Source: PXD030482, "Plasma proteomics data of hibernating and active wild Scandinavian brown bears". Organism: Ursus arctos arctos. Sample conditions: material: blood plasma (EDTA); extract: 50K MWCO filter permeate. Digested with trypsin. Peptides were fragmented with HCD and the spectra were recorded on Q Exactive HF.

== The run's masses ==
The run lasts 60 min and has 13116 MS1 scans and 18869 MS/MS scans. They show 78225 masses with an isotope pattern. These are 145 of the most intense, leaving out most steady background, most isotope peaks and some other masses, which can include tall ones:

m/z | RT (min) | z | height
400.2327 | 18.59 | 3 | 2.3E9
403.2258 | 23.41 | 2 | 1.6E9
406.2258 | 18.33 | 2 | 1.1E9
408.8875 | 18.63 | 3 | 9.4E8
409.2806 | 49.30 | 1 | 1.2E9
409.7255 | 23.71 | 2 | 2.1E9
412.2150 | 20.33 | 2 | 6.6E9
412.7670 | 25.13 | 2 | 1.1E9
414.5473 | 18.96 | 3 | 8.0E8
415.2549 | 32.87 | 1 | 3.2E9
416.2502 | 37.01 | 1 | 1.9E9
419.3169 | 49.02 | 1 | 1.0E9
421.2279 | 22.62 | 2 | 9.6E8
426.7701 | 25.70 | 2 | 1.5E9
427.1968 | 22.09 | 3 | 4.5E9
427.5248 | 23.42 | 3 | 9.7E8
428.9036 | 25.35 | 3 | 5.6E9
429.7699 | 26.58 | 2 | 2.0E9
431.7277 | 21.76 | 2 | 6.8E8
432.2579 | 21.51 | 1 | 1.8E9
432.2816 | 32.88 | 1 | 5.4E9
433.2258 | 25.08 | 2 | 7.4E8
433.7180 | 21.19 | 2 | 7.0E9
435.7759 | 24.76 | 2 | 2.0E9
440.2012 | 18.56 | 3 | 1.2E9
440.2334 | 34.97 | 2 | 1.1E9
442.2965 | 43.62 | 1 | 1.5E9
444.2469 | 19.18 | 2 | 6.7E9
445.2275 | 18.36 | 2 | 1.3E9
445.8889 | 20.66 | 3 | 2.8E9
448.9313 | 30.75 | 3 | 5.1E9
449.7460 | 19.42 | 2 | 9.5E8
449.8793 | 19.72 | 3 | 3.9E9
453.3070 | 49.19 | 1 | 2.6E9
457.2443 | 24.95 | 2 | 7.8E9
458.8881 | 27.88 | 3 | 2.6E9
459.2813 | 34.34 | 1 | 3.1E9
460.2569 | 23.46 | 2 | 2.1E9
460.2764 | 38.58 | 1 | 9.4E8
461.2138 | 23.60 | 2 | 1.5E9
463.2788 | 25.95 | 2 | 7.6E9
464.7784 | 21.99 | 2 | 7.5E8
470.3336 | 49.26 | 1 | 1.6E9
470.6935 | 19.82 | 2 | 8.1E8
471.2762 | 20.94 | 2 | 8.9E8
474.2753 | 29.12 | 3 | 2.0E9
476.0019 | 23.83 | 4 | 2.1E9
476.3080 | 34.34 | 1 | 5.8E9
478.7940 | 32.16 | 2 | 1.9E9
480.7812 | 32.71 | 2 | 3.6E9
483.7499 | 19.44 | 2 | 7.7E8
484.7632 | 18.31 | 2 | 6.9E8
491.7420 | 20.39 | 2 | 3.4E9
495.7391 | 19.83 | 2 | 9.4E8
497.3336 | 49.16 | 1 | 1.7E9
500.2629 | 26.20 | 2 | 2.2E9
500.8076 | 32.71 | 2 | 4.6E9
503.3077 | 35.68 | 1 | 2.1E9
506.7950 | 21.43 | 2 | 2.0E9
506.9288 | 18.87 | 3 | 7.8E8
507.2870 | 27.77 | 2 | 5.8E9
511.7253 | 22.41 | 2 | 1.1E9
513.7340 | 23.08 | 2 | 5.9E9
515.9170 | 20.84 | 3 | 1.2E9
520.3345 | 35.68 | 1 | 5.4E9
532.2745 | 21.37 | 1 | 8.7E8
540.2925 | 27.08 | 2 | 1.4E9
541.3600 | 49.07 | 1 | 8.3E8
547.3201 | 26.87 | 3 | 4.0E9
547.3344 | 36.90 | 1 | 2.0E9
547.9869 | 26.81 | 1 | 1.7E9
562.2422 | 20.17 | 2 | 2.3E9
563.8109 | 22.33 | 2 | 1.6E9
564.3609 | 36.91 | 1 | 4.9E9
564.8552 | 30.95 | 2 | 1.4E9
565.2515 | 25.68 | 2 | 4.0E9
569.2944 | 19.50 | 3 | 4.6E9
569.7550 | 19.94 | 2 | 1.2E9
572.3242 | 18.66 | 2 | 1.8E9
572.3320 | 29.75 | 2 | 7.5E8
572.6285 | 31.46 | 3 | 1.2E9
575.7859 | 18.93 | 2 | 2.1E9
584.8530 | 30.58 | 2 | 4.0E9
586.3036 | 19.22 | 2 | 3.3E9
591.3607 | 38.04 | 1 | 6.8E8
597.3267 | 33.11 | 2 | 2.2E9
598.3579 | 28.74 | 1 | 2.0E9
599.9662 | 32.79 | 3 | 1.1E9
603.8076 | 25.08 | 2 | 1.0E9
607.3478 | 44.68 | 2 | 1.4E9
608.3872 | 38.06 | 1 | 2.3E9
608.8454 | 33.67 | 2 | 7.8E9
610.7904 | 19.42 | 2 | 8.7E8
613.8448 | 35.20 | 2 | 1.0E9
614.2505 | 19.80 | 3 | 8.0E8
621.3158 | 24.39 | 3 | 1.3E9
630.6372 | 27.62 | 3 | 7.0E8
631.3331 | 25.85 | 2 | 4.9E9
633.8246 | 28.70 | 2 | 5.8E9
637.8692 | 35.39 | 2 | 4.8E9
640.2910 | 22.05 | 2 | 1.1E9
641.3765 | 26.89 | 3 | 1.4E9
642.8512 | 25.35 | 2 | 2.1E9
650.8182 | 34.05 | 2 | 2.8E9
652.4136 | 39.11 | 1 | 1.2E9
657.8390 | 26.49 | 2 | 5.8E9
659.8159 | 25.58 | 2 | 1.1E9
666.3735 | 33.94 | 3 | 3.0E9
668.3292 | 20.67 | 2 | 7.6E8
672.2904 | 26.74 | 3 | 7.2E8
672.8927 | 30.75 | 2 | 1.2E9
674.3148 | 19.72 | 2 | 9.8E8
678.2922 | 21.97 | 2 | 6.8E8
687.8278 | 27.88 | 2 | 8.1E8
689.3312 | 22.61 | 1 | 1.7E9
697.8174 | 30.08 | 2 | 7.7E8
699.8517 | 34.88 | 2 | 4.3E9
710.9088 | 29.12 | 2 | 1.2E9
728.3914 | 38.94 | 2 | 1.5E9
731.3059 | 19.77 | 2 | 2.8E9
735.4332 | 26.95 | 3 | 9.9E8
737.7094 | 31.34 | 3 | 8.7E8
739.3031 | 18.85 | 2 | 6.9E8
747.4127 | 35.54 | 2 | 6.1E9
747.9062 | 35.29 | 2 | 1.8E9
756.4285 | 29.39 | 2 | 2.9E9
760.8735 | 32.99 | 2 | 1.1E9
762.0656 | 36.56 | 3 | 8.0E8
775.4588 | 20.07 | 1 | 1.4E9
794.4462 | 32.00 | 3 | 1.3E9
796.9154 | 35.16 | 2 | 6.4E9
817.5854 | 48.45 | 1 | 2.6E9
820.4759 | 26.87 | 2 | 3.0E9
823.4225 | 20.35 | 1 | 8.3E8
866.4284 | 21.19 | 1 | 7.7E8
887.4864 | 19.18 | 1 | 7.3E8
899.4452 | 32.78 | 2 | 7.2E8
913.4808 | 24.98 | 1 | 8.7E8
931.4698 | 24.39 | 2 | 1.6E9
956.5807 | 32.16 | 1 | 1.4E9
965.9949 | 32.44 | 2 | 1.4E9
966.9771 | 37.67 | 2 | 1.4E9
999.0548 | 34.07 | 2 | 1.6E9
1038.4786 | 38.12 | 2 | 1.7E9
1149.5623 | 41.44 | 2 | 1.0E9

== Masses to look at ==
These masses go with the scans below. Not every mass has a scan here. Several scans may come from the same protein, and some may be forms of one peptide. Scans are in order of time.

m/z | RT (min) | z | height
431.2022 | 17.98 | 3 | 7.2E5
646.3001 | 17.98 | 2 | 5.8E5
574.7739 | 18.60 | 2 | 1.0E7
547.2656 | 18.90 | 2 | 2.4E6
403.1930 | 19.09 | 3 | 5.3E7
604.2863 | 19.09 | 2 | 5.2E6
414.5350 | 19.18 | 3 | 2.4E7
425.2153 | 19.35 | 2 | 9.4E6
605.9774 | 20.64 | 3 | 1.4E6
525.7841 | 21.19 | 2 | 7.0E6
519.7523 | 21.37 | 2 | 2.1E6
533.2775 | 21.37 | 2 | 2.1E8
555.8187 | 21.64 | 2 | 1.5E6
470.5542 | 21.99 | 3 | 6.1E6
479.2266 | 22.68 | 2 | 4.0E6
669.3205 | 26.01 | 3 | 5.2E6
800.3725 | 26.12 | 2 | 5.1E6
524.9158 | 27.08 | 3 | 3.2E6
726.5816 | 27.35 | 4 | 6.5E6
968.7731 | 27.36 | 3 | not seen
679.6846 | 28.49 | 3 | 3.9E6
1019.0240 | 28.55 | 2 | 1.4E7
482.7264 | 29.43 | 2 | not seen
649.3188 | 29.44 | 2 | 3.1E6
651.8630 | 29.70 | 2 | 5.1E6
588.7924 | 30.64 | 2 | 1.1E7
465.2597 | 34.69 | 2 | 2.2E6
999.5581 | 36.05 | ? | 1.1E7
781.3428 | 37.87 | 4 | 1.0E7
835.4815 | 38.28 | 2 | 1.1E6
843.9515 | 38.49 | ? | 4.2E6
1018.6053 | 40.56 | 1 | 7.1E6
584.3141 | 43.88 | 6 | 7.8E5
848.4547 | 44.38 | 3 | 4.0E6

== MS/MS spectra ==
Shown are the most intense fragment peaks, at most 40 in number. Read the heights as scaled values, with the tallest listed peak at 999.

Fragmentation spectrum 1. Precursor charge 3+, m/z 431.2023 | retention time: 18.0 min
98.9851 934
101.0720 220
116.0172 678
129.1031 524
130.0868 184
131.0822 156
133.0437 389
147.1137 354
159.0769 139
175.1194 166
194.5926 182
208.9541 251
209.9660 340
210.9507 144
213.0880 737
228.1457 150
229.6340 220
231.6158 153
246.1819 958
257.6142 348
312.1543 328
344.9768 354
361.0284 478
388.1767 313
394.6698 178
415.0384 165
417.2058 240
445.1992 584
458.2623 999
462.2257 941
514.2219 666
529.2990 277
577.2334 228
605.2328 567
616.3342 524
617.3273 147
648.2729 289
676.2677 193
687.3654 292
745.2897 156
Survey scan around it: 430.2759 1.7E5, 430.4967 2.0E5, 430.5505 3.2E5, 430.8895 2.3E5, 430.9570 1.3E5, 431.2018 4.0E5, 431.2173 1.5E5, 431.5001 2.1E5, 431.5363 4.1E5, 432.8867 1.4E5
Fragment matches:
* 147.1137 = y1
* 246.1819 = y2
* 458.2623 = y4
* 229.6340 = y4(2+)
* 529.2990 = y5
* 616.3342 = y6
* 687.3654 = y7
* 228.1457 = b2
* 388.1767 = b3
* 194.5926 = b3(2+)
* 445.1992 = b4
* 605.2328 = b5
* 676.2677 = b6
* 129.1031 = y1-18
* 130.0868 = y1-17
* 745.2897 = b7-18
* 417.2058 = a4
* 577.2334 = a5
* 648.2729 = a6
* 312.1543 = int(PDV)
* 133.0437 = imm. C(cam)
Likeliest peptide: RAC(cam)GC(cam)ASAPDVK (confidence 0.99)
From: Tenascin (TNC, A0A452SNK4, Ursus americanus)

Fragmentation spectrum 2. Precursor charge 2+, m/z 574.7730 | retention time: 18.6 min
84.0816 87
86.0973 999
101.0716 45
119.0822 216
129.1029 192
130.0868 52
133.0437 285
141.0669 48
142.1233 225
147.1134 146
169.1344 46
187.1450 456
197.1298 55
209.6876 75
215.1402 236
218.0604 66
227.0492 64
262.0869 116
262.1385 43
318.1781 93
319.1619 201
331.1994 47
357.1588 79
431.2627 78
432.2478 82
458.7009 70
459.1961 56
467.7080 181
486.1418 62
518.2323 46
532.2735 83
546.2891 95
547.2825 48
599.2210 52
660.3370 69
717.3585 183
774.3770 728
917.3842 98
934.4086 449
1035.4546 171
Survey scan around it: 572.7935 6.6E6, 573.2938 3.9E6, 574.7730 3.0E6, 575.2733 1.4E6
Fragment matches:
* 147.1134 = y1
* 262.1385 = y2
* 319.1619 = y3
* 432.2478 = y4
* 546.2891 = y5
* 660.3370 = y6
* 717.3585 = y7
* 774.3770 = y8
* 934.4086 = y9
* 467.7080 = y9(2+)
* 1035.4546 = y10
* 518.2323 = y10(2+)
* 215.1402 = b2
* 129.1029 = y1-18
* 130.0868 = y1-17
* 917.3842 = y9-17
* 458.7009 = y9-18(2+)
* 459.1961 = y9-17(2+)
* 197.1298 = b2-18
* 357.1588 = b3-18
* 187.1450 = a2
* 218.0604 = int(C(cam)G)
* 262.0869 = int(TC(cam))
* 84.0816 = imm. K-17
* 86.0973 = imm. L/I
* 133.0437 = imm. C(cam)
Likeliest peptide: ITC(cam)GGNNIGDK (confidence 0.99)
From: Ig-like domain-containing protein (A0A452QLV6, Ursus americanus)

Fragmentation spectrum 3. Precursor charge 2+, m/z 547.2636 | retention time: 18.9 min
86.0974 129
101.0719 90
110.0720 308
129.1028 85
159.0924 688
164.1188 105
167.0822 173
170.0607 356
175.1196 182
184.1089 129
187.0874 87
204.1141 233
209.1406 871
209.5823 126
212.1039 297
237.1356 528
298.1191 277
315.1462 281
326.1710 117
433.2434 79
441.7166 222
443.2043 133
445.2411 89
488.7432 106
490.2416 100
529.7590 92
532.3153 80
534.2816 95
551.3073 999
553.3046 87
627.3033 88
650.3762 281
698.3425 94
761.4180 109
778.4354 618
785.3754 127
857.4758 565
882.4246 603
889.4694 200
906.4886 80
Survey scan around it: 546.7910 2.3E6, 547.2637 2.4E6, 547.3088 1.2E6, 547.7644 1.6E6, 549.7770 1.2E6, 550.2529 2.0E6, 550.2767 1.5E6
Fragment matches:
* 175.1196 = y1
* 490.2416 = y3
* 627.3033 = y4
* 698.3425 = y5
* 785.3754 = y6
* 882.4246 = y7
* 441.7166 = y7(2+)
* 212.1039 = b2
* 184.1089 = a2
* 110.0720 = imm. H
* 159.0924 = imm. W
Likeliest peptide: PNPSAHWER (confidence 0.99)
From: Serpin family F member 2 (SERPINF2, A0A452RKW1, Ursus americanus)

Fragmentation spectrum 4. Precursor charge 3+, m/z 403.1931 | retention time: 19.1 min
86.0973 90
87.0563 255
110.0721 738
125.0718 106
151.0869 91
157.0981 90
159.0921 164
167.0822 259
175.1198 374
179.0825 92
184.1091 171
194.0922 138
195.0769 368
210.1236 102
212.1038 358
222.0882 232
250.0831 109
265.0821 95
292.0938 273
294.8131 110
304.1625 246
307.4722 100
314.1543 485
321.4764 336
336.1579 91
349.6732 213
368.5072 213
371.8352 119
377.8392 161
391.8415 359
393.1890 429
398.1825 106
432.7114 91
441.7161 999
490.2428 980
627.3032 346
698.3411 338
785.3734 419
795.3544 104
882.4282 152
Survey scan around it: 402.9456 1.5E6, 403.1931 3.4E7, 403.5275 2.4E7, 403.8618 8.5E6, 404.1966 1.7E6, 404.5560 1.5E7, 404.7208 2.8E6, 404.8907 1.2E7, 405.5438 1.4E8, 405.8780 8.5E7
Against scan 3, this peptide measures about 114.04 Da heavier. Shared peaks include scan 3's y1, y3, y4, y5, y6, y7 and y7(2+).
Fragment matches:
* 175.1198 = y1
* 304.1625 = y2
* 490.2428 = y3
* 627.3032 = y4
* 314.1543 = y4(2+)
* 698.3411 = y5
* 349.6732 = y5(2+)
* 785.3734 = y6
* 393.1890 = y6(2+)
* 882.4282 = y7
* 441.7161 = y7(2+)
* 294.8131 = y7(3+)
* 212.1038 = b2
* 432.7114 = y7-18(2+)
* 194.0922 = b2-18
* 195.0769 = b2-17
* 87.0563 = a1
* 184.1091 = a2
* 110.0721 = imm. H
* 159.0921 = imm. W
Likeliest peptide: NPNPSAHWER (confidence 0.99)
From: Serpin family F member 2 (SERPINF2, A0A452RKW1, Ursus americanus)

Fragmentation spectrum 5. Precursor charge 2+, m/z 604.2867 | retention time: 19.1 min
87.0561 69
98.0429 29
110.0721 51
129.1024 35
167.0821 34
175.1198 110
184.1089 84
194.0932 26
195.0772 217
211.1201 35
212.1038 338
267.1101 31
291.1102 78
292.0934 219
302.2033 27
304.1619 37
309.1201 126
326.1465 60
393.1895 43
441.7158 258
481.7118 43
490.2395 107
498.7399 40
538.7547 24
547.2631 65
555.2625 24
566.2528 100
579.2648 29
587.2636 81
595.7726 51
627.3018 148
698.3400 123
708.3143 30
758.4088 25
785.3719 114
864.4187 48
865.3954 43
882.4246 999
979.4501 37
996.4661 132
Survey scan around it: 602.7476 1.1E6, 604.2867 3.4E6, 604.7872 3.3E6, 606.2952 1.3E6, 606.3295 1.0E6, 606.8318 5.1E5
The same neutral mass as scan 4, at another charge and at about the same time. The peaks in common include that scan's y2, y3, y4, y5, y6, y6(2+), y7 and y7(2+).
Fragment matches:
* 175.1198 = y1
* 304.1619 = y2
* 490.2395 = y3
* 627.3018 = y4
* 698.3400 = y5
* 785.3719 = y6
* 393.1895 = y6(2+)
* 882.4246 = y7
* 441.7158 = y7(2+)
* 996.4661 = y8
* 498.7399 = y8(2+)
* 547.2631 = y9(2+)
* 212.1038 = b2
* 326.1465 = b3
* 864.4187 = y7-18
* 865.3954 = y7-17
* 979.4501 = y8-17
* 538.7547 = y9-17(2+)
* 194.0932 = b2-18
* 195.0772 = b2-17
* 309.1201 = b3-17
* 87.0561 = a1
* 184.1089 = a2
* 595.7726 = prec-17(2+)
* 579.2648 = int(PSAHW)
* 708.3143 = int(PSAHWE)
* 110.0721 = imm. H
Likeliest peptide: NPNPSAHWER (confidence 0.99)
From: Serpin family F member 2 (SERPINF2, A0A452RKW1, Ursus americanus)

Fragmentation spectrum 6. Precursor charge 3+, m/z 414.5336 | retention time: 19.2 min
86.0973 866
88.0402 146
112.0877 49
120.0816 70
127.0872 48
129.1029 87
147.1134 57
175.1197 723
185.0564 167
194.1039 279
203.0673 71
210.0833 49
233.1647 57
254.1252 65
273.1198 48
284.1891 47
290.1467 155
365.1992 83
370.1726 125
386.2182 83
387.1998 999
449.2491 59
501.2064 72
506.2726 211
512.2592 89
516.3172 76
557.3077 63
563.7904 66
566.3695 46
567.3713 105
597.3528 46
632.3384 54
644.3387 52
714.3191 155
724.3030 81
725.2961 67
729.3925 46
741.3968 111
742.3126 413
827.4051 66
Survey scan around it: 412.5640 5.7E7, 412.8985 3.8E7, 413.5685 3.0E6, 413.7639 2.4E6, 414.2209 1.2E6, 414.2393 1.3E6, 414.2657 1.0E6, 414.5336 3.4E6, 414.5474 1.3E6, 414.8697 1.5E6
Fragment matches:
* 175.1197 = y1
* 290.1467 = y2
* 387.1998 = y3
* 194.1039 = y3(2+)
* 557.3077 = y5
* 644.3387 = y6
* 741.3968 = y7
* 449.2491 = y8(2+)
* 506.2726 = y9(2+)
* 501.2064 = b4
* 742.3126 = b7
* 273.1198 = y2-17
* 370.1726 = y3-17
* 724.3030 = b7-18
* 203.0673 = a2
* 714.3191 = a7
* 86.0973 = imm. L/I
* 88.0402 = imm. D
* 112.0877 = imm. R-17
Likeliest peptide: (fo)-DSNRPSGIPDR (confidence 0.50); else DS(fo)NRPSGIPDR (confidence 0.40)
The site of the modification is ambiguous.
From: Ig-like domain-containing protein (A0A452QLV6, Ursus americanus)

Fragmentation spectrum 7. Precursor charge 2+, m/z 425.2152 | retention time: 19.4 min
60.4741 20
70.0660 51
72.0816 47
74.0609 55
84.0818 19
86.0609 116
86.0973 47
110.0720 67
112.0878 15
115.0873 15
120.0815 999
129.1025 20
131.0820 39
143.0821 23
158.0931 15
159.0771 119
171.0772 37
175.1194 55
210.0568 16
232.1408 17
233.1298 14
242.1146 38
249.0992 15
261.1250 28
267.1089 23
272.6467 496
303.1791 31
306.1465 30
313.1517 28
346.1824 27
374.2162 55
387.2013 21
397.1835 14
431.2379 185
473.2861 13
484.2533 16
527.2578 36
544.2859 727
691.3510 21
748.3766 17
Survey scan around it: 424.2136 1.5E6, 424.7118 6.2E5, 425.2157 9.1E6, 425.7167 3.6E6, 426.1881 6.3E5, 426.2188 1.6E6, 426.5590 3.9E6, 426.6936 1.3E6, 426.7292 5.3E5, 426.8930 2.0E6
Fragment matches:
* 175.1194 = y1
* 232.1408 = y2
* 544.2859 = y5
* 272.6467 = y5(2+)
* 691.3510 = y6
* 346.1824 = y6(2+)
* 748.3766 = y7
* 159.0771 = b2
* 306.1465 = b3
* 158.0931 = y1-17
* 527.2578 = y5-17
* 74.0609 = a1
* 131.0820 = a2
* 313.1517 = int(SQP)
* 70.0660 = imm. P
* 112.0878 = imm. R-17
* 120.0815 = imm. F
Likeliest peptide: TGFSQPGR (confidence 0.95)
From: Muscle RAS oncogene homolog (MRAS, A0A452UHV8, Ursus maritimus)

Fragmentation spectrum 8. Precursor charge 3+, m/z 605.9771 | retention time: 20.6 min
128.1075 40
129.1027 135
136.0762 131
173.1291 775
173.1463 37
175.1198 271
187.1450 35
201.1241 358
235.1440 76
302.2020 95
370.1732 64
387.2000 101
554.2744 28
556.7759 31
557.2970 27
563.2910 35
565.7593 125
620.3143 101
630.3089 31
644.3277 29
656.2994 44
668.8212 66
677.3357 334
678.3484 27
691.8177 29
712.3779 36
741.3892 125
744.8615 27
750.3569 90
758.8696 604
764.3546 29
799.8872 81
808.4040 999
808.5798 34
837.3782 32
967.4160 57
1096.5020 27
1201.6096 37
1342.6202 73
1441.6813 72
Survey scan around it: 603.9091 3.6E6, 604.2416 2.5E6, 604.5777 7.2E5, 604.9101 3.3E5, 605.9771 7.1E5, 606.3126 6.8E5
Fragment matches:
* 175.1198 = y1
* 387.2000 = y3
* 557.2970 = y5
* 644.3277 = y6
* 741.3892 = y7
* 563.2910 = y10(2+)
* 620.3143 = y11(2+)
* 677.3357 = y12(2+)
* 758.8696 = y13(2+)
* 808.4040 = y14(2+)
* 201.1241 = b2
* 630.3089 = b11(2+)
* 370.1732 = y3-17
* 668.8212 = y12-17(2+)
* 750.3569 = y13-17(2+)
* 799.8872 = y14-17(2+)
* 173.1291 = a2
* 136.0762 = imm. Y
Likeliest peptide: TVVYNNNNRPSGIPDR (confidence 0.75)

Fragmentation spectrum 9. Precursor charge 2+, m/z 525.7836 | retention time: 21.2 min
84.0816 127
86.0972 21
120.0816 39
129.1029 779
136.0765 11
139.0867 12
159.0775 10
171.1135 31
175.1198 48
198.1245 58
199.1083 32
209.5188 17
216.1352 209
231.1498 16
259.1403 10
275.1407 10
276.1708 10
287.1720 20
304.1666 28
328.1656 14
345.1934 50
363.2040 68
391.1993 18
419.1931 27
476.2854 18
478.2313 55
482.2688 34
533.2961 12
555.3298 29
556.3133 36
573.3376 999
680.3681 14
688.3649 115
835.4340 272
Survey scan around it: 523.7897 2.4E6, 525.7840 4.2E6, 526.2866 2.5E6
Fragment matches:
* 175.1198 = y1
* 276.1708 = y2
* 476.2854 = y4
* 573.3376 = y5
* 287.1720 = y5(2+)
* 688.3649 = y6
* 835.4340 = y7
* 482.2688 = y8(2+)
* 216.1352 = b2
* 363.2040 = b3
* 478.2313 = b4
* 259.1403 = y2-17
* 555.3298 = y5-18
* 556.3133 = y5-17
* 198.1245 = b2-18
* 199.1083 = b2-17
* 345.1934 = b3-18
* 391.1993 = int(KFD)
* 84.0816 = imm. K-17
* 86.0972 = imm. L/I
* 120.0816 = imm. F
Likeliest peptide: SKFDPSLTR (confidence 0.99)
From: Serpin family F member 2 (SERPINF2, A0A452RKW1, Ursus americanus)

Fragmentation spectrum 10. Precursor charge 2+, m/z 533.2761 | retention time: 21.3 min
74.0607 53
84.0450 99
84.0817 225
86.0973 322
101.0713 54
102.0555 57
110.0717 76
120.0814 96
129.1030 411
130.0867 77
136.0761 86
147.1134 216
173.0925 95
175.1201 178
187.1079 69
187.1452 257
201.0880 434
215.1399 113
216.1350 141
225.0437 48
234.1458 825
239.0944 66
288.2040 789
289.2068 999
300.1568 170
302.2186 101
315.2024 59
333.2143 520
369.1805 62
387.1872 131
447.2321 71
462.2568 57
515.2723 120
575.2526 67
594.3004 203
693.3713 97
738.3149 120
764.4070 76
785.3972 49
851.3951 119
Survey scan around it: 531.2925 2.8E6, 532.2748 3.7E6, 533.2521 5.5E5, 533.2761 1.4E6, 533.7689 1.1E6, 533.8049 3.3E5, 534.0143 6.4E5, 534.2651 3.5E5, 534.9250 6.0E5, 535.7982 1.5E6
Fragment matches: nothing assigned
Likeliest peptide: unknown

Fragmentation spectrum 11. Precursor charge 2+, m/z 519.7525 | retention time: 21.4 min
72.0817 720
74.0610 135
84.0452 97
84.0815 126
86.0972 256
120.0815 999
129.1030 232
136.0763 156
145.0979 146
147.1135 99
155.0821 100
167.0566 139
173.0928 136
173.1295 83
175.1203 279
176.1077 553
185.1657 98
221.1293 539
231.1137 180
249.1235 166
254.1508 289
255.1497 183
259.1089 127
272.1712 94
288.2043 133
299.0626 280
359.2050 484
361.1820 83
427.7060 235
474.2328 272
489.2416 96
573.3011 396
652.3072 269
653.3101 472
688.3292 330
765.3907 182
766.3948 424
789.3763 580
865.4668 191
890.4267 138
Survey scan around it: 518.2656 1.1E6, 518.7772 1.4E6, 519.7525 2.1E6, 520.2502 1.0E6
Fragment matches:
* 175.1203 = y1
* 272.1712 = y2
* 359.2050 = y3
* 474.2328 = y4
* 573.3011 = y5
* 688.3292 = y6
* 789.3763 = y7
* 890.4267 = y8
* 249.1235 = b2
* 231.1137 = b2-18
* 221.1293 = a2
* 72.0817 = imm. V
* 74.0610 = imm. T
* 120.0815 = imm. F
Likeliest peptide: FTTDVDSPR as its M+1 isotope (confidence 0.99)
From: Tenascin (TNC, A0A452SNK4, Ursus americanus)

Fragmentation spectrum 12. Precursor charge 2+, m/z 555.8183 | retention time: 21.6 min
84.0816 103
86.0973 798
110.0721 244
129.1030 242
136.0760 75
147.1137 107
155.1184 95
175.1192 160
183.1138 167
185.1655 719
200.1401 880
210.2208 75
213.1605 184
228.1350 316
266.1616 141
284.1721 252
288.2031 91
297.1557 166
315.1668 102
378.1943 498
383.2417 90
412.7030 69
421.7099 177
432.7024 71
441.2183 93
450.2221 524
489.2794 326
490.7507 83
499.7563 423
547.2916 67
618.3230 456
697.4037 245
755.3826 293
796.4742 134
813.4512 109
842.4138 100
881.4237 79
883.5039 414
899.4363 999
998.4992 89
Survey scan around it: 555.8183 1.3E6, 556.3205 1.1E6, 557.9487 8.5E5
Fragment matches:
* 147.1137 = y1
* 284.1721 = y2
* 383.2417 = y3
* 697.4037 = y6
* 796.4742 = y7
* 883.5039 = y8
* 228.1350 = b2
* 315.1668 = b3
* 129.1030 = y1-18
* 266.1616 = y2-18
* 297.1557 = b3-18
* 200.1401 = a2
* 84.0816 = imm. K-17
* 86.0973 = imm. L/I
* 110.0721 = imm. H
Likeliest peptide: NLSVSQVVHK (confidence 0.99)
From: Alpha-1-antichymotrypsin isoform X1 (SERPINA3, A0A384CNB1, Ursus maritimus)

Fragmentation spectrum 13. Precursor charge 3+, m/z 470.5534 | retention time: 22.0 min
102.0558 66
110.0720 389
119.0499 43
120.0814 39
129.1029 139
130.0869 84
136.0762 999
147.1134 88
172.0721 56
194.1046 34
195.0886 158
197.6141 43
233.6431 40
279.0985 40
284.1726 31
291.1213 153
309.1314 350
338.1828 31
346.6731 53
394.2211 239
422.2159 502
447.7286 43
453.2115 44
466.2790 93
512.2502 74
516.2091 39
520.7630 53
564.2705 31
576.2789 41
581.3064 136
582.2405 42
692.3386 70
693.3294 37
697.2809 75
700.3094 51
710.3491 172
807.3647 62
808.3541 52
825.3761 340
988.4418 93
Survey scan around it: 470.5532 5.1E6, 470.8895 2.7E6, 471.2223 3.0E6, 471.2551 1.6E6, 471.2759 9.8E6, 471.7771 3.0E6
Fragment matches:
* 147.1134 = y1
* 466.2790 = y3
* 233.6431 = y3(2+)
* 581.3064 = y4
* 710.3491 = y5
* 825.3761 = y6
* 988.4418 = y7
* 195.0886 = b2
* 309.1314 = b3
* 422.2159 = b4
* 700.3094 = b6
* 129.1029 = y1-18
* 130.0869 = y1-17
* 692.3386 = y5-18
* 693.3294 = y5-17
* 346.6731 = y5-18(2+)
* 807.3647 = y6-18
* 808.3541 = y6-17
* 291.1213 = b3-18
* 394.2211 = a4
* 172.0721 = int(GN)
* 279.0985 = int(YD)
* 516.2091 = int(DEDR)
* 102.0558 = imm. E
* 110.0720 = imm. H
* 136.0762 = imm. Y
Likeliest peptide: HGNIYDEDRYK (confidence 0.99)
From: Sushi domain-containing protein (A0A452QF79, Ursus americanus)

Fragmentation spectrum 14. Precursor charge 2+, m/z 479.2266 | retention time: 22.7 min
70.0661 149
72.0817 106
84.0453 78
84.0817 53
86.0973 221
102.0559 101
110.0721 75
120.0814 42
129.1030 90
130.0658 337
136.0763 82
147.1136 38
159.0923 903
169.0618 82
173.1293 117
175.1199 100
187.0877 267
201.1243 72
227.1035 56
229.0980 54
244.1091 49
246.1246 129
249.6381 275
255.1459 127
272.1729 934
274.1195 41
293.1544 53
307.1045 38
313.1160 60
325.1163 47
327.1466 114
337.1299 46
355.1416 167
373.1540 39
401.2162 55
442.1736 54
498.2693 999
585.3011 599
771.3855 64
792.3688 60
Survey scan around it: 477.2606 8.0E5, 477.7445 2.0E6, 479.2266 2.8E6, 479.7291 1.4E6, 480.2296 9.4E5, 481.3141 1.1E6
Fragment matches:
* 175.1199 = y1
* 272.1729 = y2
* 401.2162 = y3
* 498.2693 = y4
* 249.6381 = y4(2+)
* 585.3011 = y5
* 293.1544 = y5(2+)
* 771.3855 = y6
* 373.1540 = b3
* 255.1459 = y2-17
* 169.0618 = b2-18
* 355.1416 = b3-18
* 442.1736 = b4-18
* 102.0559 = a1
* 227.1035 = int(PE)
* 244.1091 = int(GW)
* 246.1246 = int(WS-28)
* 274.1195 = int(WS)
* 70.0661 = imm. P
* 84.0453 = imm. E-18
* 159.0923 = imm. W
Likeliest peptide: EGWSPEPR (confidence 0.99)
From: Coagulation factor XIII B chain (F13B, A0A384BMF3, Ursus maritimus)

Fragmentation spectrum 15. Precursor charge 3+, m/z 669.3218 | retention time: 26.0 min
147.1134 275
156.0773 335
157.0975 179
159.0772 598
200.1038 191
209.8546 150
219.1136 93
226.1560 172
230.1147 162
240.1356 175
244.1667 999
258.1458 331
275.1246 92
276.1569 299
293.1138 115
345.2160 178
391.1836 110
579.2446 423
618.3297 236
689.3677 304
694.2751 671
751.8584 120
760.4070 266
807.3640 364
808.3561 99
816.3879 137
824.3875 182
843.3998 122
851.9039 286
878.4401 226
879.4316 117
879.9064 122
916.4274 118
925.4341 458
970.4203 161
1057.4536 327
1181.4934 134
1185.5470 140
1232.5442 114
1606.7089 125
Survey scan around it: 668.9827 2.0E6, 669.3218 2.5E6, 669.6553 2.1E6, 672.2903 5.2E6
Fragment matches:
* 147.1134 = y1
* 276.1569 = y2
* 391.1836 = y3
* 579.2446 = y5
* 694.2751 = y6
* 807.3640 = y7
* 970.4203 = y8
* 1057.4536 = y9
* 1185.5470 = y10
* 824.3875 = y14(2+)
* 159.0772 = b2
* 230.1147 = b3
* 258.1458 = y2-18
* 879.9064 = y15-17(2+)
* 200.1038 = int(AQ)
* 293.1138 = int(YE)
Likeliest peptide: SAAQGLYEKSYLN(deam)GMDEK as its M+1 isotope (confidence 0.90)
From: Apolipoprotein C-II (APOC2, A0A452QJS6, Ursus americanus)

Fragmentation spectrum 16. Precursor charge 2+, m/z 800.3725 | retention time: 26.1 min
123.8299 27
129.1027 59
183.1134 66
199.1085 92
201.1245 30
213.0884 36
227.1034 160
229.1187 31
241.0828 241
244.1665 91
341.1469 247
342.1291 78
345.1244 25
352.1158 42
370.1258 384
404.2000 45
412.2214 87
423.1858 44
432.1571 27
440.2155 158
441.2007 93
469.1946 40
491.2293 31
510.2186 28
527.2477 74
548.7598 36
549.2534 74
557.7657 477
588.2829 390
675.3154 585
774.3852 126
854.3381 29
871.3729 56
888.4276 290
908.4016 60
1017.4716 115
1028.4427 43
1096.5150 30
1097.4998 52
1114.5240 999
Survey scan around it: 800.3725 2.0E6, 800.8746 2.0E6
Fragment matches:
* 244.1665 = y2
* 404.2000 = y3
* 491.2293 = y4
* 588.2829 = y5
* 675.3154 = y6
* 774.3852 = y7
* 888.4276 = y8
* 1017.4716 = y9
* 1114.5240 = y10
* 557.7657 = y10(2+)
* 129.1027 = y1-18
* 1096.5150 = y10-18
* 1097.4998 = y10-17
* 548.7598 = y10-18(2+)
* 549.2534 = y10-17(2+)
* 241.0828 = b2-17
* 370.1258 = b3-17
* 469.1946 = b4-17
* 908.4016 = b8-17
* 199.1085 = int(PE-28)
* 201.1245 = int(EV-28)
* 227.1034 = int(PE)
* 229.1187 = int(EV)
* 341.1469 = int(PEN)
* 345.1244 = int(PSC(cam))
* 432.1571 = int(SPSC(cam))
* 440.2155 = int(VPEN)
* 527.2477 = int(PENVS)
Likeliest peptide: QEEVPENVSPSC(cam)PK (confidence 0.99)
From: Apolipoprotein B-100 (APOB, A0A8M1F8I6, Ursus maritimus)

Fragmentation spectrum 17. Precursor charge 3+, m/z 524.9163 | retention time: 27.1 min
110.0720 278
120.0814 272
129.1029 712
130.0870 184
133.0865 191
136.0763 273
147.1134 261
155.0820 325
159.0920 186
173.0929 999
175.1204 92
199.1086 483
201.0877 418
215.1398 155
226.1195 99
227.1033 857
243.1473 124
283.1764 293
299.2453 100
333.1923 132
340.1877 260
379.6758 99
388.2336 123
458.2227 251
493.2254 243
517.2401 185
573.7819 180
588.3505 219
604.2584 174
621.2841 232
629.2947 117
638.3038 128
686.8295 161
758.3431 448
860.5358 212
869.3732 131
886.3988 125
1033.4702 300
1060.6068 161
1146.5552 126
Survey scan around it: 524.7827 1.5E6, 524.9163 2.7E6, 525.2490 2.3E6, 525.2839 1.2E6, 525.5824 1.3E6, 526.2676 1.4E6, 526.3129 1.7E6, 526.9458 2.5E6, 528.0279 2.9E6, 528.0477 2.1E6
Fragment matches:
* 147.1134 = y1
* 333.1923 = y2
* 493.2254 = y3
* 621.2841 = y4
* 758.3431 = y5
* 379.6758 = y5(2+)
* 886.3988 = y6
* 1033.4702 = y7
* 517.2401 = y7(2+)
* 1146.5552 = y8
* 573.7819 = y8(2+)
* 638.3038 = y9(2+)
* 686.8295 = y10(2+)
* 458.2227 = y10(3+)
* 201.0877 = b2
* 129.1029 = y1-18
* 130.0870 = y1-17
* 604.2584 = y4-17
* 869.3732 = y6-17
* 629.2947 = y9-18(2+)
* 173.0929 = a2
* 199.1086 = int(EP-28)
* 227.1033 = int(EP)
* 340.1877 = int(PEI)
* 110.0720 = imm. H
* 120.0814 = imm. F
* 159.0920 = imm. W
Likeliest peptide: AEPEIFQHQC(cam)WK (confidence 0.99)
From: MAC-inhibitory protein (CD59, A0A452S919, Ursus americanus)

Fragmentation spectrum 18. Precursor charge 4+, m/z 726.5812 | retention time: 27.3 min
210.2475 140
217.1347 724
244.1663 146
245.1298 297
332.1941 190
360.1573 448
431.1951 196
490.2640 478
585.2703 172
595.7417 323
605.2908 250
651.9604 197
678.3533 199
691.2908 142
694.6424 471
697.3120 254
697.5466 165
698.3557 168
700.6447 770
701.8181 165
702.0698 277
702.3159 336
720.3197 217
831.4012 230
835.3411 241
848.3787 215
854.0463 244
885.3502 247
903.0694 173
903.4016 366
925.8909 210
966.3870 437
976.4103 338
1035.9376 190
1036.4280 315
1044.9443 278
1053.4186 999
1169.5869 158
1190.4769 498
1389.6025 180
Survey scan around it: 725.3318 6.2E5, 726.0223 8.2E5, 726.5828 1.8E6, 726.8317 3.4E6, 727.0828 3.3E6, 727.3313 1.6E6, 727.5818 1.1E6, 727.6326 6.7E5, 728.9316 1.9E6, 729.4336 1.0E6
Fragment matches:
* 332.1941 = y3
* 490.2640 = y5
* 605.2908 = y6
* 720.3197 = y7
* 835.3411 = y8
* 966.3870 = y9
* 1053.4186 = y10
* 1190.4769 = y11
* 595.7417 = y11(2+)
* 925.8909 = y18(2+)
* 976.4103 = y19(2+)
* 1044.9443 = y20(2+)
* 854.0463 = y25(3+)
* 903.0694 = y26(3+)
* 701.8181 = y27(4+)
* 702.3159 = y7-18
* 1035.9376 = y20-18(2+)
* 1036.4280 = y20-17(2+)
* 217.1347 = int(PF-28)
* 245.1298 = int(PF)
* 360.1573 = int(PFD)
* 431.1951 = int(PFDA)
* 702.0698 = y27(4+) isotope
* 903.4016 = y26(3+) isotope
Likeliest peptide: VPFDAATLHTSTAMAAQHSMDDDGTGQK (confidence 0.90)
From: Gelsolin (GSN, A0A452QF67, Ursus americanus)

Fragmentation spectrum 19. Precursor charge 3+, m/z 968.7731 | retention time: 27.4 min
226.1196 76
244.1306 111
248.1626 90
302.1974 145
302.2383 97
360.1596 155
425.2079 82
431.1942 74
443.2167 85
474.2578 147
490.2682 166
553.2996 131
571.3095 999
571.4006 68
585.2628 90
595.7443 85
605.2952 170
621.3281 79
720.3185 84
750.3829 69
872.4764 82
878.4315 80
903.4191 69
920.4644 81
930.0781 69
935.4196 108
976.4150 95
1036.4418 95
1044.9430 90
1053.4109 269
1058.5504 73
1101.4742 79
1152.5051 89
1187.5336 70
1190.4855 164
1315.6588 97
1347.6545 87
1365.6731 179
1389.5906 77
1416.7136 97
Fragment matches:
* 490.2682 = y5
* 605.2952 = y6
* 720.3185 = y7
* 1053.4109 = y10
* 1190.4855 = y11
* 595.7443 = y11(2+)
* 1389.5906 = y13
* 976.4150 = y19(2+)
* 1044.9430 = y20(2+)
* 1101.4742 = y21(2+)
* 1187.5336 = y23(2+)
* 935.4196 = y27(3+)
* 1036.4418 = y20-17(2+)
* 226.1196 = int(AAT-18)
* 244.1306 = int(AAT)
* 360.1596 = int(PFD)
* 431.1942 = int(PFDA)
Likeliest peptide: VPFDAATLHTSTAMAAQHSMDDDGTGQK as its M+1 isotope (confidence 0.90)
From: Gelsolin (GSN, A0A452QF67, Ursus americanus)

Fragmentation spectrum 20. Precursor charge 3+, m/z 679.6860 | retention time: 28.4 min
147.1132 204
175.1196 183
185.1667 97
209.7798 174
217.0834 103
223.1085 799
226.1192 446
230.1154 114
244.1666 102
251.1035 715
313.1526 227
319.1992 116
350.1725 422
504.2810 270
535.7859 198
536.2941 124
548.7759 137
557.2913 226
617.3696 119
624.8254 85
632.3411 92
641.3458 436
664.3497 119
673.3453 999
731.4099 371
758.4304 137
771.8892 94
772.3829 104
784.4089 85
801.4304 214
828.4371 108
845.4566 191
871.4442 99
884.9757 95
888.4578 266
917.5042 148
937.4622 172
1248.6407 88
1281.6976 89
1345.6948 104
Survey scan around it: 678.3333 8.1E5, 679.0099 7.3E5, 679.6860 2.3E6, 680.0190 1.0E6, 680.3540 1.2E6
Fragment matches:
* 147.1132 = y1
* 319.1992 = y3
* 504.2810 = y5
* 617.3696 = y6
* 731.4099 = y7
* 917.5042 = y9
* 1248.6407 = y12
* 624.8254 = y12(2+)
* 1345.6948 = y13
* 673.3453 = y13(2+)
* 251.1035 = b2
* 350.1725 = b3
* 641.3458 = y13-64(2+)
* 664.3497 = y13-18(2+)
* 884.9757 = y17-18(2+)
* 772.3829 = b7-17
* 223.1085 = a2
* 226.1192 = int(QP)
* 230.1154 = int(TQ)
Likeliest peptide: SYVLTQPPSM(ox)SVNLGQTAK (confidence 0.80); else SYVLTQPP(ox)SMSVNLGQTAK (confidence 0.15)
The site of the modification is ambiguous.
From: Ig-like domain-containing protein (A0A452QLV6, Ursus americanus)

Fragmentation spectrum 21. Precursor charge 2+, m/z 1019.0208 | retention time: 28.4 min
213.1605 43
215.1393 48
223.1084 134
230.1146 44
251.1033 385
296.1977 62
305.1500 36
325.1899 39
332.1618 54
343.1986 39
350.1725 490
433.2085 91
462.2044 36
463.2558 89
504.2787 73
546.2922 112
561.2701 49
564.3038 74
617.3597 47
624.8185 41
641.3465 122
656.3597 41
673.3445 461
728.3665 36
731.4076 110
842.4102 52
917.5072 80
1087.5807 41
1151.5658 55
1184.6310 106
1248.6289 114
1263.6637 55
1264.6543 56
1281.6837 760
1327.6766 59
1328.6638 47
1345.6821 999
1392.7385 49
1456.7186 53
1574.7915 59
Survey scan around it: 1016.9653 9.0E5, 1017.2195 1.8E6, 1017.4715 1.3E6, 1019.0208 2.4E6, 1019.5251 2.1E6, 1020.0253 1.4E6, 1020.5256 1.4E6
Fragment matches:
* 504.2787 = y5
* 617.3597 = y6
* 731.4076 = y7
* 917.5072 = y9
* 1151.5658 = y11
* 1248.6289 = y12
* 624.8185 = y12(2+)
* 1345.6821 = y13
* 673.3445 = y13(2+)
* 1574.7915 = y15
* 251.1033 = b2
* 350.1725 = b3
* 463.2558 = b4
* 564.3038 = b5
* 1087.5807 = y11-64
* 1184.6310 = y12-64
* 1281.6837 = y13-64
* 1327.6766 = y13-18
* 1328.6638 = y13-17
* 641.3465 = y13-64(2+)
* 1456.7186 = y14-17
* 728.3665 = y14-18(2+)
* 332.1618 = b3-18
* 546.2922 = b5-18
* 223.1084 = a2
* 213.1605 = int(VL)
* 215.1393 = int(LT)
* 230.1146 = int(TQ)
* 325.1899 = int(LTQ-18)
* 343.1986 = int(LTQ)
Likeliest peptide: SYVLTQPPSM(ox)SVNLGQTAK (confidence 0.95)
From: Ig-like domain-containing protein (A0A452QLV6, Ursus americanus)

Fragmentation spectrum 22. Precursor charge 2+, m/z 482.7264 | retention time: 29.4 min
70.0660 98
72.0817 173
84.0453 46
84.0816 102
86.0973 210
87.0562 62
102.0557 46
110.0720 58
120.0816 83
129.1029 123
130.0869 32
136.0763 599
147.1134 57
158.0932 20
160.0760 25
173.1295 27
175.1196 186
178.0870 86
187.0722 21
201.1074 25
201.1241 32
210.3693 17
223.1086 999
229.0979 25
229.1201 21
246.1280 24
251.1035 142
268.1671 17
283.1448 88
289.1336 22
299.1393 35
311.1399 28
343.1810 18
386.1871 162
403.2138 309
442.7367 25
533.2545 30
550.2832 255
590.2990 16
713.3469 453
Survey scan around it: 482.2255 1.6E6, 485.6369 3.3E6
Fragment matches:
* 175.1196 = y1
* 403.2138 = y3
* 550.2832 = y4
* 713.3469 = y5
* 251.1035 = b2
* 158.0932 = y1-17
* 289.1336 = y2-17
* 386.1871 = y3-17
* 533.2545 = y4-17
* 223.1086 = a2
* 283.1448 = int(YF-28)
* 311.1399 = int(YF)
* 70.0660 = imm. P
* 120.0816 = imm. F
* 136.0763 = imm. Y
Likeliest peptide: SYYFPMR as its M+1 isotope (confidence 0.95)
From: Coagulation factor XIII B chain (F13B, A0A384BMF3, Ursus maritimus)

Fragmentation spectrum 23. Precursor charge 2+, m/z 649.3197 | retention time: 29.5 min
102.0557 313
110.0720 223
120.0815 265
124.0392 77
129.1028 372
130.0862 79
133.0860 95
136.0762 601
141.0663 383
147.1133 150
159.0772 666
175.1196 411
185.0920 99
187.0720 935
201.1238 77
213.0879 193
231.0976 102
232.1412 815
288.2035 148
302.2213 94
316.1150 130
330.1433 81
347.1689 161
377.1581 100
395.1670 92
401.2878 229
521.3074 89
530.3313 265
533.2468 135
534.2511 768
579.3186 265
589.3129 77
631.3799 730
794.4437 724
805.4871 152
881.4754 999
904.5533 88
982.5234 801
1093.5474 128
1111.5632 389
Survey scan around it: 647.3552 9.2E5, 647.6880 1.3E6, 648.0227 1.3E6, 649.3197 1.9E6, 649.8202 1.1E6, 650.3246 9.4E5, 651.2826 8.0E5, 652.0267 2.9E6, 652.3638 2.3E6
Fragment matches:
* 175.1196 = y1
* 288.2035 = y2
* 401.2878 = y3
* 530.3313 = y4
* 631.3799 = y5
* 794.4437 = y6
* 881.4754 = y7
* 982.5234 = y8
* 1111.5632 = y9
* 187.0720 = b2
* 316.1150 = b3
* 1093.5474 = y9-18
* 159.0772 = a2
* 213.0879 = int(ET-18)
* 231.0976 = int(ET)
* 102.0557 = imm. E
* 136.0762 = imm. Y
Likeliest peptide: GEETSYTELLR (confidence 0.99)
From: Carboxypeptidase B2 (CPB2, A0A452RPA4, Ursus americanus)

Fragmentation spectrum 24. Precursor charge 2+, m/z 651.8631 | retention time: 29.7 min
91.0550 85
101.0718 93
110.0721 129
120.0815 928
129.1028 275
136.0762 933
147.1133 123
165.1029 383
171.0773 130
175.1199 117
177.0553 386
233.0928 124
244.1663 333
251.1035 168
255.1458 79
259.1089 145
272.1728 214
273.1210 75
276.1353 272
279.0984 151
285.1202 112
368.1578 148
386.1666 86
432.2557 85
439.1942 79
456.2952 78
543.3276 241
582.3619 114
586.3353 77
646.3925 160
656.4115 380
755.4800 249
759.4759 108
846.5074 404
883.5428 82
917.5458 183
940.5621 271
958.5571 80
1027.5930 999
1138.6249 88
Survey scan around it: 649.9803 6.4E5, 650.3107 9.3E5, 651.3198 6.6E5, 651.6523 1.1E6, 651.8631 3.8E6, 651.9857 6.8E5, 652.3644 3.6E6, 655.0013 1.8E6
Fragment matches:
* 175.1199 = y1
* 272.1728 = y2
* 456.2952 = y4
* 543.3276 = y5
* 656.4115 = y6
* 755.4800 = y7
* 883.5428 = y8
* 940.5621 = y9
* 1027.5930 = y10
* 276.1353 = b2
* 255.1458 = y2-17
* 1138.6249 = y11-17
* 259.1089 = b2-17
* 273.1210 = int(QSG)
* 101.0718 = imm. Q
* 120.0815 = imm. F
Likeliest peptide: FQSGQVLSAIPR (confidence 0.99)
From: Carboxypeptidase B2 (CPB2, A0A452RPA4, Ursus americanus)

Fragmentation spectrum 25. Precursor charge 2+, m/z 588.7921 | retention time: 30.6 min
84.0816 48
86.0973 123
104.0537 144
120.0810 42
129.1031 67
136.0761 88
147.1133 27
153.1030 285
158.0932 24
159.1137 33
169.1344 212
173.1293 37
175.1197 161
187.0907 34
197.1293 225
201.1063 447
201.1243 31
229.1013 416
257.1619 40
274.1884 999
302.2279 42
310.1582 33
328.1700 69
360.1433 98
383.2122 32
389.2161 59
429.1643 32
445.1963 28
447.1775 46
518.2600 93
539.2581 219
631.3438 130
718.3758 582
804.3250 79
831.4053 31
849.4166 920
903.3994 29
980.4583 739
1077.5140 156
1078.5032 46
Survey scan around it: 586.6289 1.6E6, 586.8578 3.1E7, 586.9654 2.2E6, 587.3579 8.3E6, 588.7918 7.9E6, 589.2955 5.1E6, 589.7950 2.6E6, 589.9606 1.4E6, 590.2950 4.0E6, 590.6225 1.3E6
Fragment matches:
* 175.1197 = y1
* 274.1884 = y2
* 389.2161 = y3
* 518.2600 = y4
* 631.3438 = y5
* 718.3758 = y6
* 849.4166 = y7
* 980.4583 = y8
* 1077.5140 = y9
* 539.2581 = y9(2+)
* 197.1293 = b2
* 328.1700 = b3
* 903.3994 = b8
* 158.0932 = y1-17
* 257.1619 = y2-17
* 831.4053 = y7-18
* 310.1582 = b3-18
* 169.1344 = a2
* 173.1293 = int(SL-28)
* 201.1063 = int(PM-28)
* 201.1243 = int(SL)
* 229.1013 = int(PM)
* 360.1433 = int(PMM)
* 445.1963 = int(SLED)
* 447.1775 = int(PMMS)
* 86.0973 = imm. L/I
* 104.0537 = imm. M
Likeliest peptide: VPMMSLEDVR (confidence 0.99)
From: Alpha-1-antichymotrypsin isoform X1 (SERPINA3, A0A384CNB1, Ursus maritimus)

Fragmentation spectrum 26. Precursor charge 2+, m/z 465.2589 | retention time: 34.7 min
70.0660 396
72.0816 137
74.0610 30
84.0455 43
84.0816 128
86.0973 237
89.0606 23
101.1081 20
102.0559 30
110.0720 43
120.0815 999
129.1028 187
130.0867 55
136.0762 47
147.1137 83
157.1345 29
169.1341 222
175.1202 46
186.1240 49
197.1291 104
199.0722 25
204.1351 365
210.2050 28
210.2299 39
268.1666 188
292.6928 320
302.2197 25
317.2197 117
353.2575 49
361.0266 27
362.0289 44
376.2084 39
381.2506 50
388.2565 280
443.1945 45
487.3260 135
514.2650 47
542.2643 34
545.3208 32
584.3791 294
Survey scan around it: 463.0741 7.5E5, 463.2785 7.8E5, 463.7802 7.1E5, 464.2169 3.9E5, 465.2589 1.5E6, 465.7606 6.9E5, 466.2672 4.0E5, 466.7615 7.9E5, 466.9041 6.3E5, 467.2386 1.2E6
Fragment matches:
* 147.1137 = y1
* 204.1351 = y2
* 317.2197 = y3
* 388.2565 = y4
* 487.3260 = y5
* 584.3791 = y6
* 292.6928 = y6(2+)
* 199.0722 = b2
* 443.1945 = b4
* 542.2643 = b5
* 129.1028 = y1-18
* 130.0867 = y1-17
* 186.1240 = y2-18
* 84.0455 = a1
* 514.2650 = a5
* 169.1341 = int(PV-28)
* 197.1291 = int(PV)
* 268.1666 = int(PVA)
* 381.2506 = int(PVAI)
* 70.0660 = imm. P
* 72.0816 = imm. V
* 84.0816 = imm. K-17
* 86.0973 = imm. L/I
* 101.1081 = imm. K
* 120.0815 = imm. F
Likeliest peptide: (pyro)-QSFPVAIGK (confidence 0.99)
From: Sushi domain-containing protein (A0A452QF79, Ursus americanus)

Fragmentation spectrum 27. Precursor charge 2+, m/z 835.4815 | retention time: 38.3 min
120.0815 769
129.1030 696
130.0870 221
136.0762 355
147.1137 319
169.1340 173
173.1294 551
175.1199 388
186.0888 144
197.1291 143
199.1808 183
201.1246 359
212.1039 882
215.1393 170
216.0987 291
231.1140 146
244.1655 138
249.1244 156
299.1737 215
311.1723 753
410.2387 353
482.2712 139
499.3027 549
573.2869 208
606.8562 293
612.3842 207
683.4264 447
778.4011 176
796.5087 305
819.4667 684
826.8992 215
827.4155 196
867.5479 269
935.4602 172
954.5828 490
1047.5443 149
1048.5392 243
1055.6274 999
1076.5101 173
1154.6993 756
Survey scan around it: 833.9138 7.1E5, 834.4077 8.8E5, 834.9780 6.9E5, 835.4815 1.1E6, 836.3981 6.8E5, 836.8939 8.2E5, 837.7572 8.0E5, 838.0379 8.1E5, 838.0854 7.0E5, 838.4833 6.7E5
Fragment matches:
* 175.1199 = y1
* 499.3027 = y4
* 612.3842 = y5
* 683.4264 = y6
* 796.5087 = y7
* 867.5479 = y8
* 954.5828 = y9
* 1055.6274 = y10
* 1154.6993 = y11
* 482.2712 = y4-17
* 311.1723 = int(PNV)
* 120.0815 = imm. F
Likeliest peptide: GFPNVVTSAIALPNIR as its M+1 isotope (confidence 0.99)
From: SMB domain-containing protein (A0A452QQM7, Ursus americanus)

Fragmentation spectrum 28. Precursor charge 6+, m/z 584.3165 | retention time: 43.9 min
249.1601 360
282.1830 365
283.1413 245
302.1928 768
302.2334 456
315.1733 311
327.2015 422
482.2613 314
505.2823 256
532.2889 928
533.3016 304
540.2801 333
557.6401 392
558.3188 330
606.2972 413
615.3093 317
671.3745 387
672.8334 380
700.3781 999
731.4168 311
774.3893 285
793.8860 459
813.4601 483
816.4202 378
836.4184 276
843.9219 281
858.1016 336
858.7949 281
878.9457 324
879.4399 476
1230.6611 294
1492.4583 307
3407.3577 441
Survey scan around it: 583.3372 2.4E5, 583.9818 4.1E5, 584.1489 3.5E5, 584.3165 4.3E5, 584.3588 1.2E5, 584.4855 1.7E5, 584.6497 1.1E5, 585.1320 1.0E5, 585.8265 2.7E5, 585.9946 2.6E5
Fragment matches: nothing assigned
Likeliest peptide: unassigned

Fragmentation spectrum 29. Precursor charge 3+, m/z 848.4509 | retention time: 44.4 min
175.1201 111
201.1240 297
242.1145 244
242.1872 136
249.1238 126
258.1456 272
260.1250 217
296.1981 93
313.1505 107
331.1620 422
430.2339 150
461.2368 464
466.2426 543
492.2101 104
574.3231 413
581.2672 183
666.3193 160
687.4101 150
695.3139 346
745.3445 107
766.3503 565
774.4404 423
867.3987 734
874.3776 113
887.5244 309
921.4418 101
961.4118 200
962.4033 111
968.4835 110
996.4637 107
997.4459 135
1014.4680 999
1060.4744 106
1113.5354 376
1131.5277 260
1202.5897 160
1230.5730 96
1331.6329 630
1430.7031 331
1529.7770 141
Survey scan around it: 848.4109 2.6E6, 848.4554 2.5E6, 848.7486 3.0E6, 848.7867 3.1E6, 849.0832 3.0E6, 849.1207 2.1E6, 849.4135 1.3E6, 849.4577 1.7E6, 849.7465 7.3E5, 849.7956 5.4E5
Fragment matches:
* 461.2368 = y4
* 574.3231 = y5
* 687.4101 = y6
* 774.4404 = y7
* 887.5244 = y8
* 260.1250 = b3
* 331.1620 = b4
* 430.2339 = b5
* 242.1145 = b3-18
* 313.1505 = b4-18
* 921.4418 = b10-18
* 492.2101 = int(FTDQ)
Likeliest peptide: STAAVSTYTGIFTDQLLSILKGEQ (confidence 0.90)
From: Apolipoprotein C-II (APOC2, A0A452QJS6, Ursus americanus)
Likely co-fragmented peptide: SLGISPFHEYAEVVFTANDSGFR (3+, m/z 848.41): y1 175.1201, b2 201.1240, b3 258.1456, y4 466.2426, y5 581.2672, y6 695.3139, y7 766.3503, y8 867.3987, b9 968.4835, y9 1014.4680, y10 1113.5354, b11 1202.5897, b12 1331.6329, b13 1430.7031, b14 1529.7770

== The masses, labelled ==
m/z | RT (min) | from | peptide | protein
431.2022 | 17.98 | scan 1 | RAC(cam)GC(cam)ASAPDVK | TNC
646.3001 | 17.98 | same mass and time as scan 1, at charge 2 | RAC(cam)GC(cam)ASAPDVK | TNC
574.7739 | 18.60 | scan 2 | ITC(cam)GGNNIGDK | Ig-like domain-containing protein (A0A452QLV6)
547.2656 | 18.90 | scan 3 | PNPSAHWER | SERPINF2
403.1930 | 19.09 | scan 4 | NPNPSAHWER | SERPINF2
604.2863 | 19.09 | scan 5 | NPNPSAHWER | SERPINF2
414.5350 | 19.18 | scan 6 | (fo)-DSNRPSGIPDR (site uncertain) | Ig-like domain-containing protein (A0A452QLV6)
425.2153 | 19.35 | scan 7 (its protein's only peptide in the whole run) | TGFSQPGR | MRAS (rests on one peptide)
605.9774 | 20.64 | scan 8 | TVVYNNNNRPSGIPDR (uncertain) | -
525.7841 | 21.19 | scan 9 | SKFDPSLTR | SERPINF2
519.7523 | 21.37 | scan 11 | FTTDVDSPR as its M+1 isotope | TNC
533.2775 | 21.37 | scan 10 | unlabelled | -
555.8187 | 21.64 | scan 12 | NLSVSQVVHK | SERPINA3
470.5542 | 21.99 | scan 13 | HGNIYDEDRYK | Sushi domain-containing protein (A0A452QF79)
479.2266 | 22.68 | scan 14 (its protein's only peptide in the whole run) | EGWSPEPR | F13B (rests on one peptide)
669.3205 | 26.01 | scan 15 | SAAQGLYEKSYLN(deam)GMDEK as its M+1 isotope | APOC2
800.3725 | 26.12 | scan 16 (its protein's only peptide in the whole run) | QEEVPENVSPSC(cam)PK | APOB (rests on one peptide)
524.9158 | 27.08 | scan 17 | AEPEIFQHQC(cam)WK | CD59
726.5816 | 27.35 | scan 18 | VPFDAATLHTSTAMAAQHSMDDDGTGQK | GSN
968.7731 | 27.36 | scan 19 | VPFDAATLHTSTAMAAQHSMDDDGTGQK as its M+1 isotope | GSN
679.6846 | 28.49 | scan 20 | SYVLTQPPSM(ox)SVNLGQTAK (site uncertain) | Ig-like domain-containing protein (A0A452QLV6)
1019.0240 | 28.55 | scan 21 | SYVLTQPPSM(ox)SVNLGQTAK | Ig-like domain-containing protein (A0A452QLV6)
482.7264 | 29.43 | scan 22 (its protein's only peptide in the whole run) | SYYFPMR as its M+1 isotope | F13B (rests on one peptide)
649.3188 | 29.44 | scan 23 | GEETSYTELLR | CPB2
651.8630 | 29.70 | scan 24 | FQSGQVLSAIPR | CPB2
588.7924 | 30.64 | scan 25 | VPMMSLEDVR | SERPINA3
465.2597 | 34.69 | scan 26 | (pyro)-QSFPVAIGK | Sushi domain-containing protein (A0A452QF79)
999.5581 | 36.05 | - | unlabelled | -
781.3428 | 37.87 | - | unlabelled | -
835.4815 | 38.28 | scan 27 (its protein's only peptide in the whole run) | GFPNVVTSAIALPNIR as its M+1 isotope | SMB domain-containing protein (A0A452QQM7) (rests on one peptide)
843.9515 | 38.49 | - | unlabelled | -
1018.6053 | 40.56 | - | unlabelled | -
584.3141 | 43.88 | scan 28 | unlabelled | -
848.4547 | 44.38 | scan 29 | STAAVSTYTGIFTDQLLSILKGEQ | APOC2

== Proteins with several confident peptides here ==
- Scans 1 and 11: 2 peptides of Tenascin (TNC, A0A452SNK4, Ursus americanus). These scans cover residues 109-120 and 1883-1891 of its 2201 residues.
- Scans 2, 6, 20 and 21: 3 peptides of Ig-like domain-containing protein (A0A452QLV6, Ursus americanus). These scans cover residues 3-32 and 52-62 of its 106 residues.
- Scans 3, 4, 5 and 9: 3 peptides of Serpin family F member 2 (SERPINF2, A0A452RKW1, Ursus americanus). These scans cover residues 243-251 and 435-444 of its 491 residues.
- Scans 12 and 25: 2 peptides of Alpha-1-antichymotrypsin isoform X1 (SERPINA3, A0A384CNB1, Ursus maritimus). These scans cover residues 310-319 and 420-429 of its 492 residues.
- Scans 13 and 26: 2 peptides of Sushi domain-containing protein (A0A452QF79, Ursus americanus). These scans cover residues 30-49 of its 177 residues.
- Scans 14 and 22: 2 peptides of Coagulation factor XIII B chain (F13B, A0A384BMF3, Ursus maritimus). These scans cover residues 44-50 and 79-86 of its 651 residues.
- Scans 15 and 29: 2 peptides of Apolipoprotein C-II (APOC2, A0A452QJS6, Ursus americanus). These scans cover residues 52-69 and 77-100 of its 100 residues.
- Scans 23 and 24: 2 peptides of Carboxypeptidase B2 (CPB2, A0A452RPA4, Ursus americanus). These scans cover residues 23-34 and 203-213 of its 423 residues.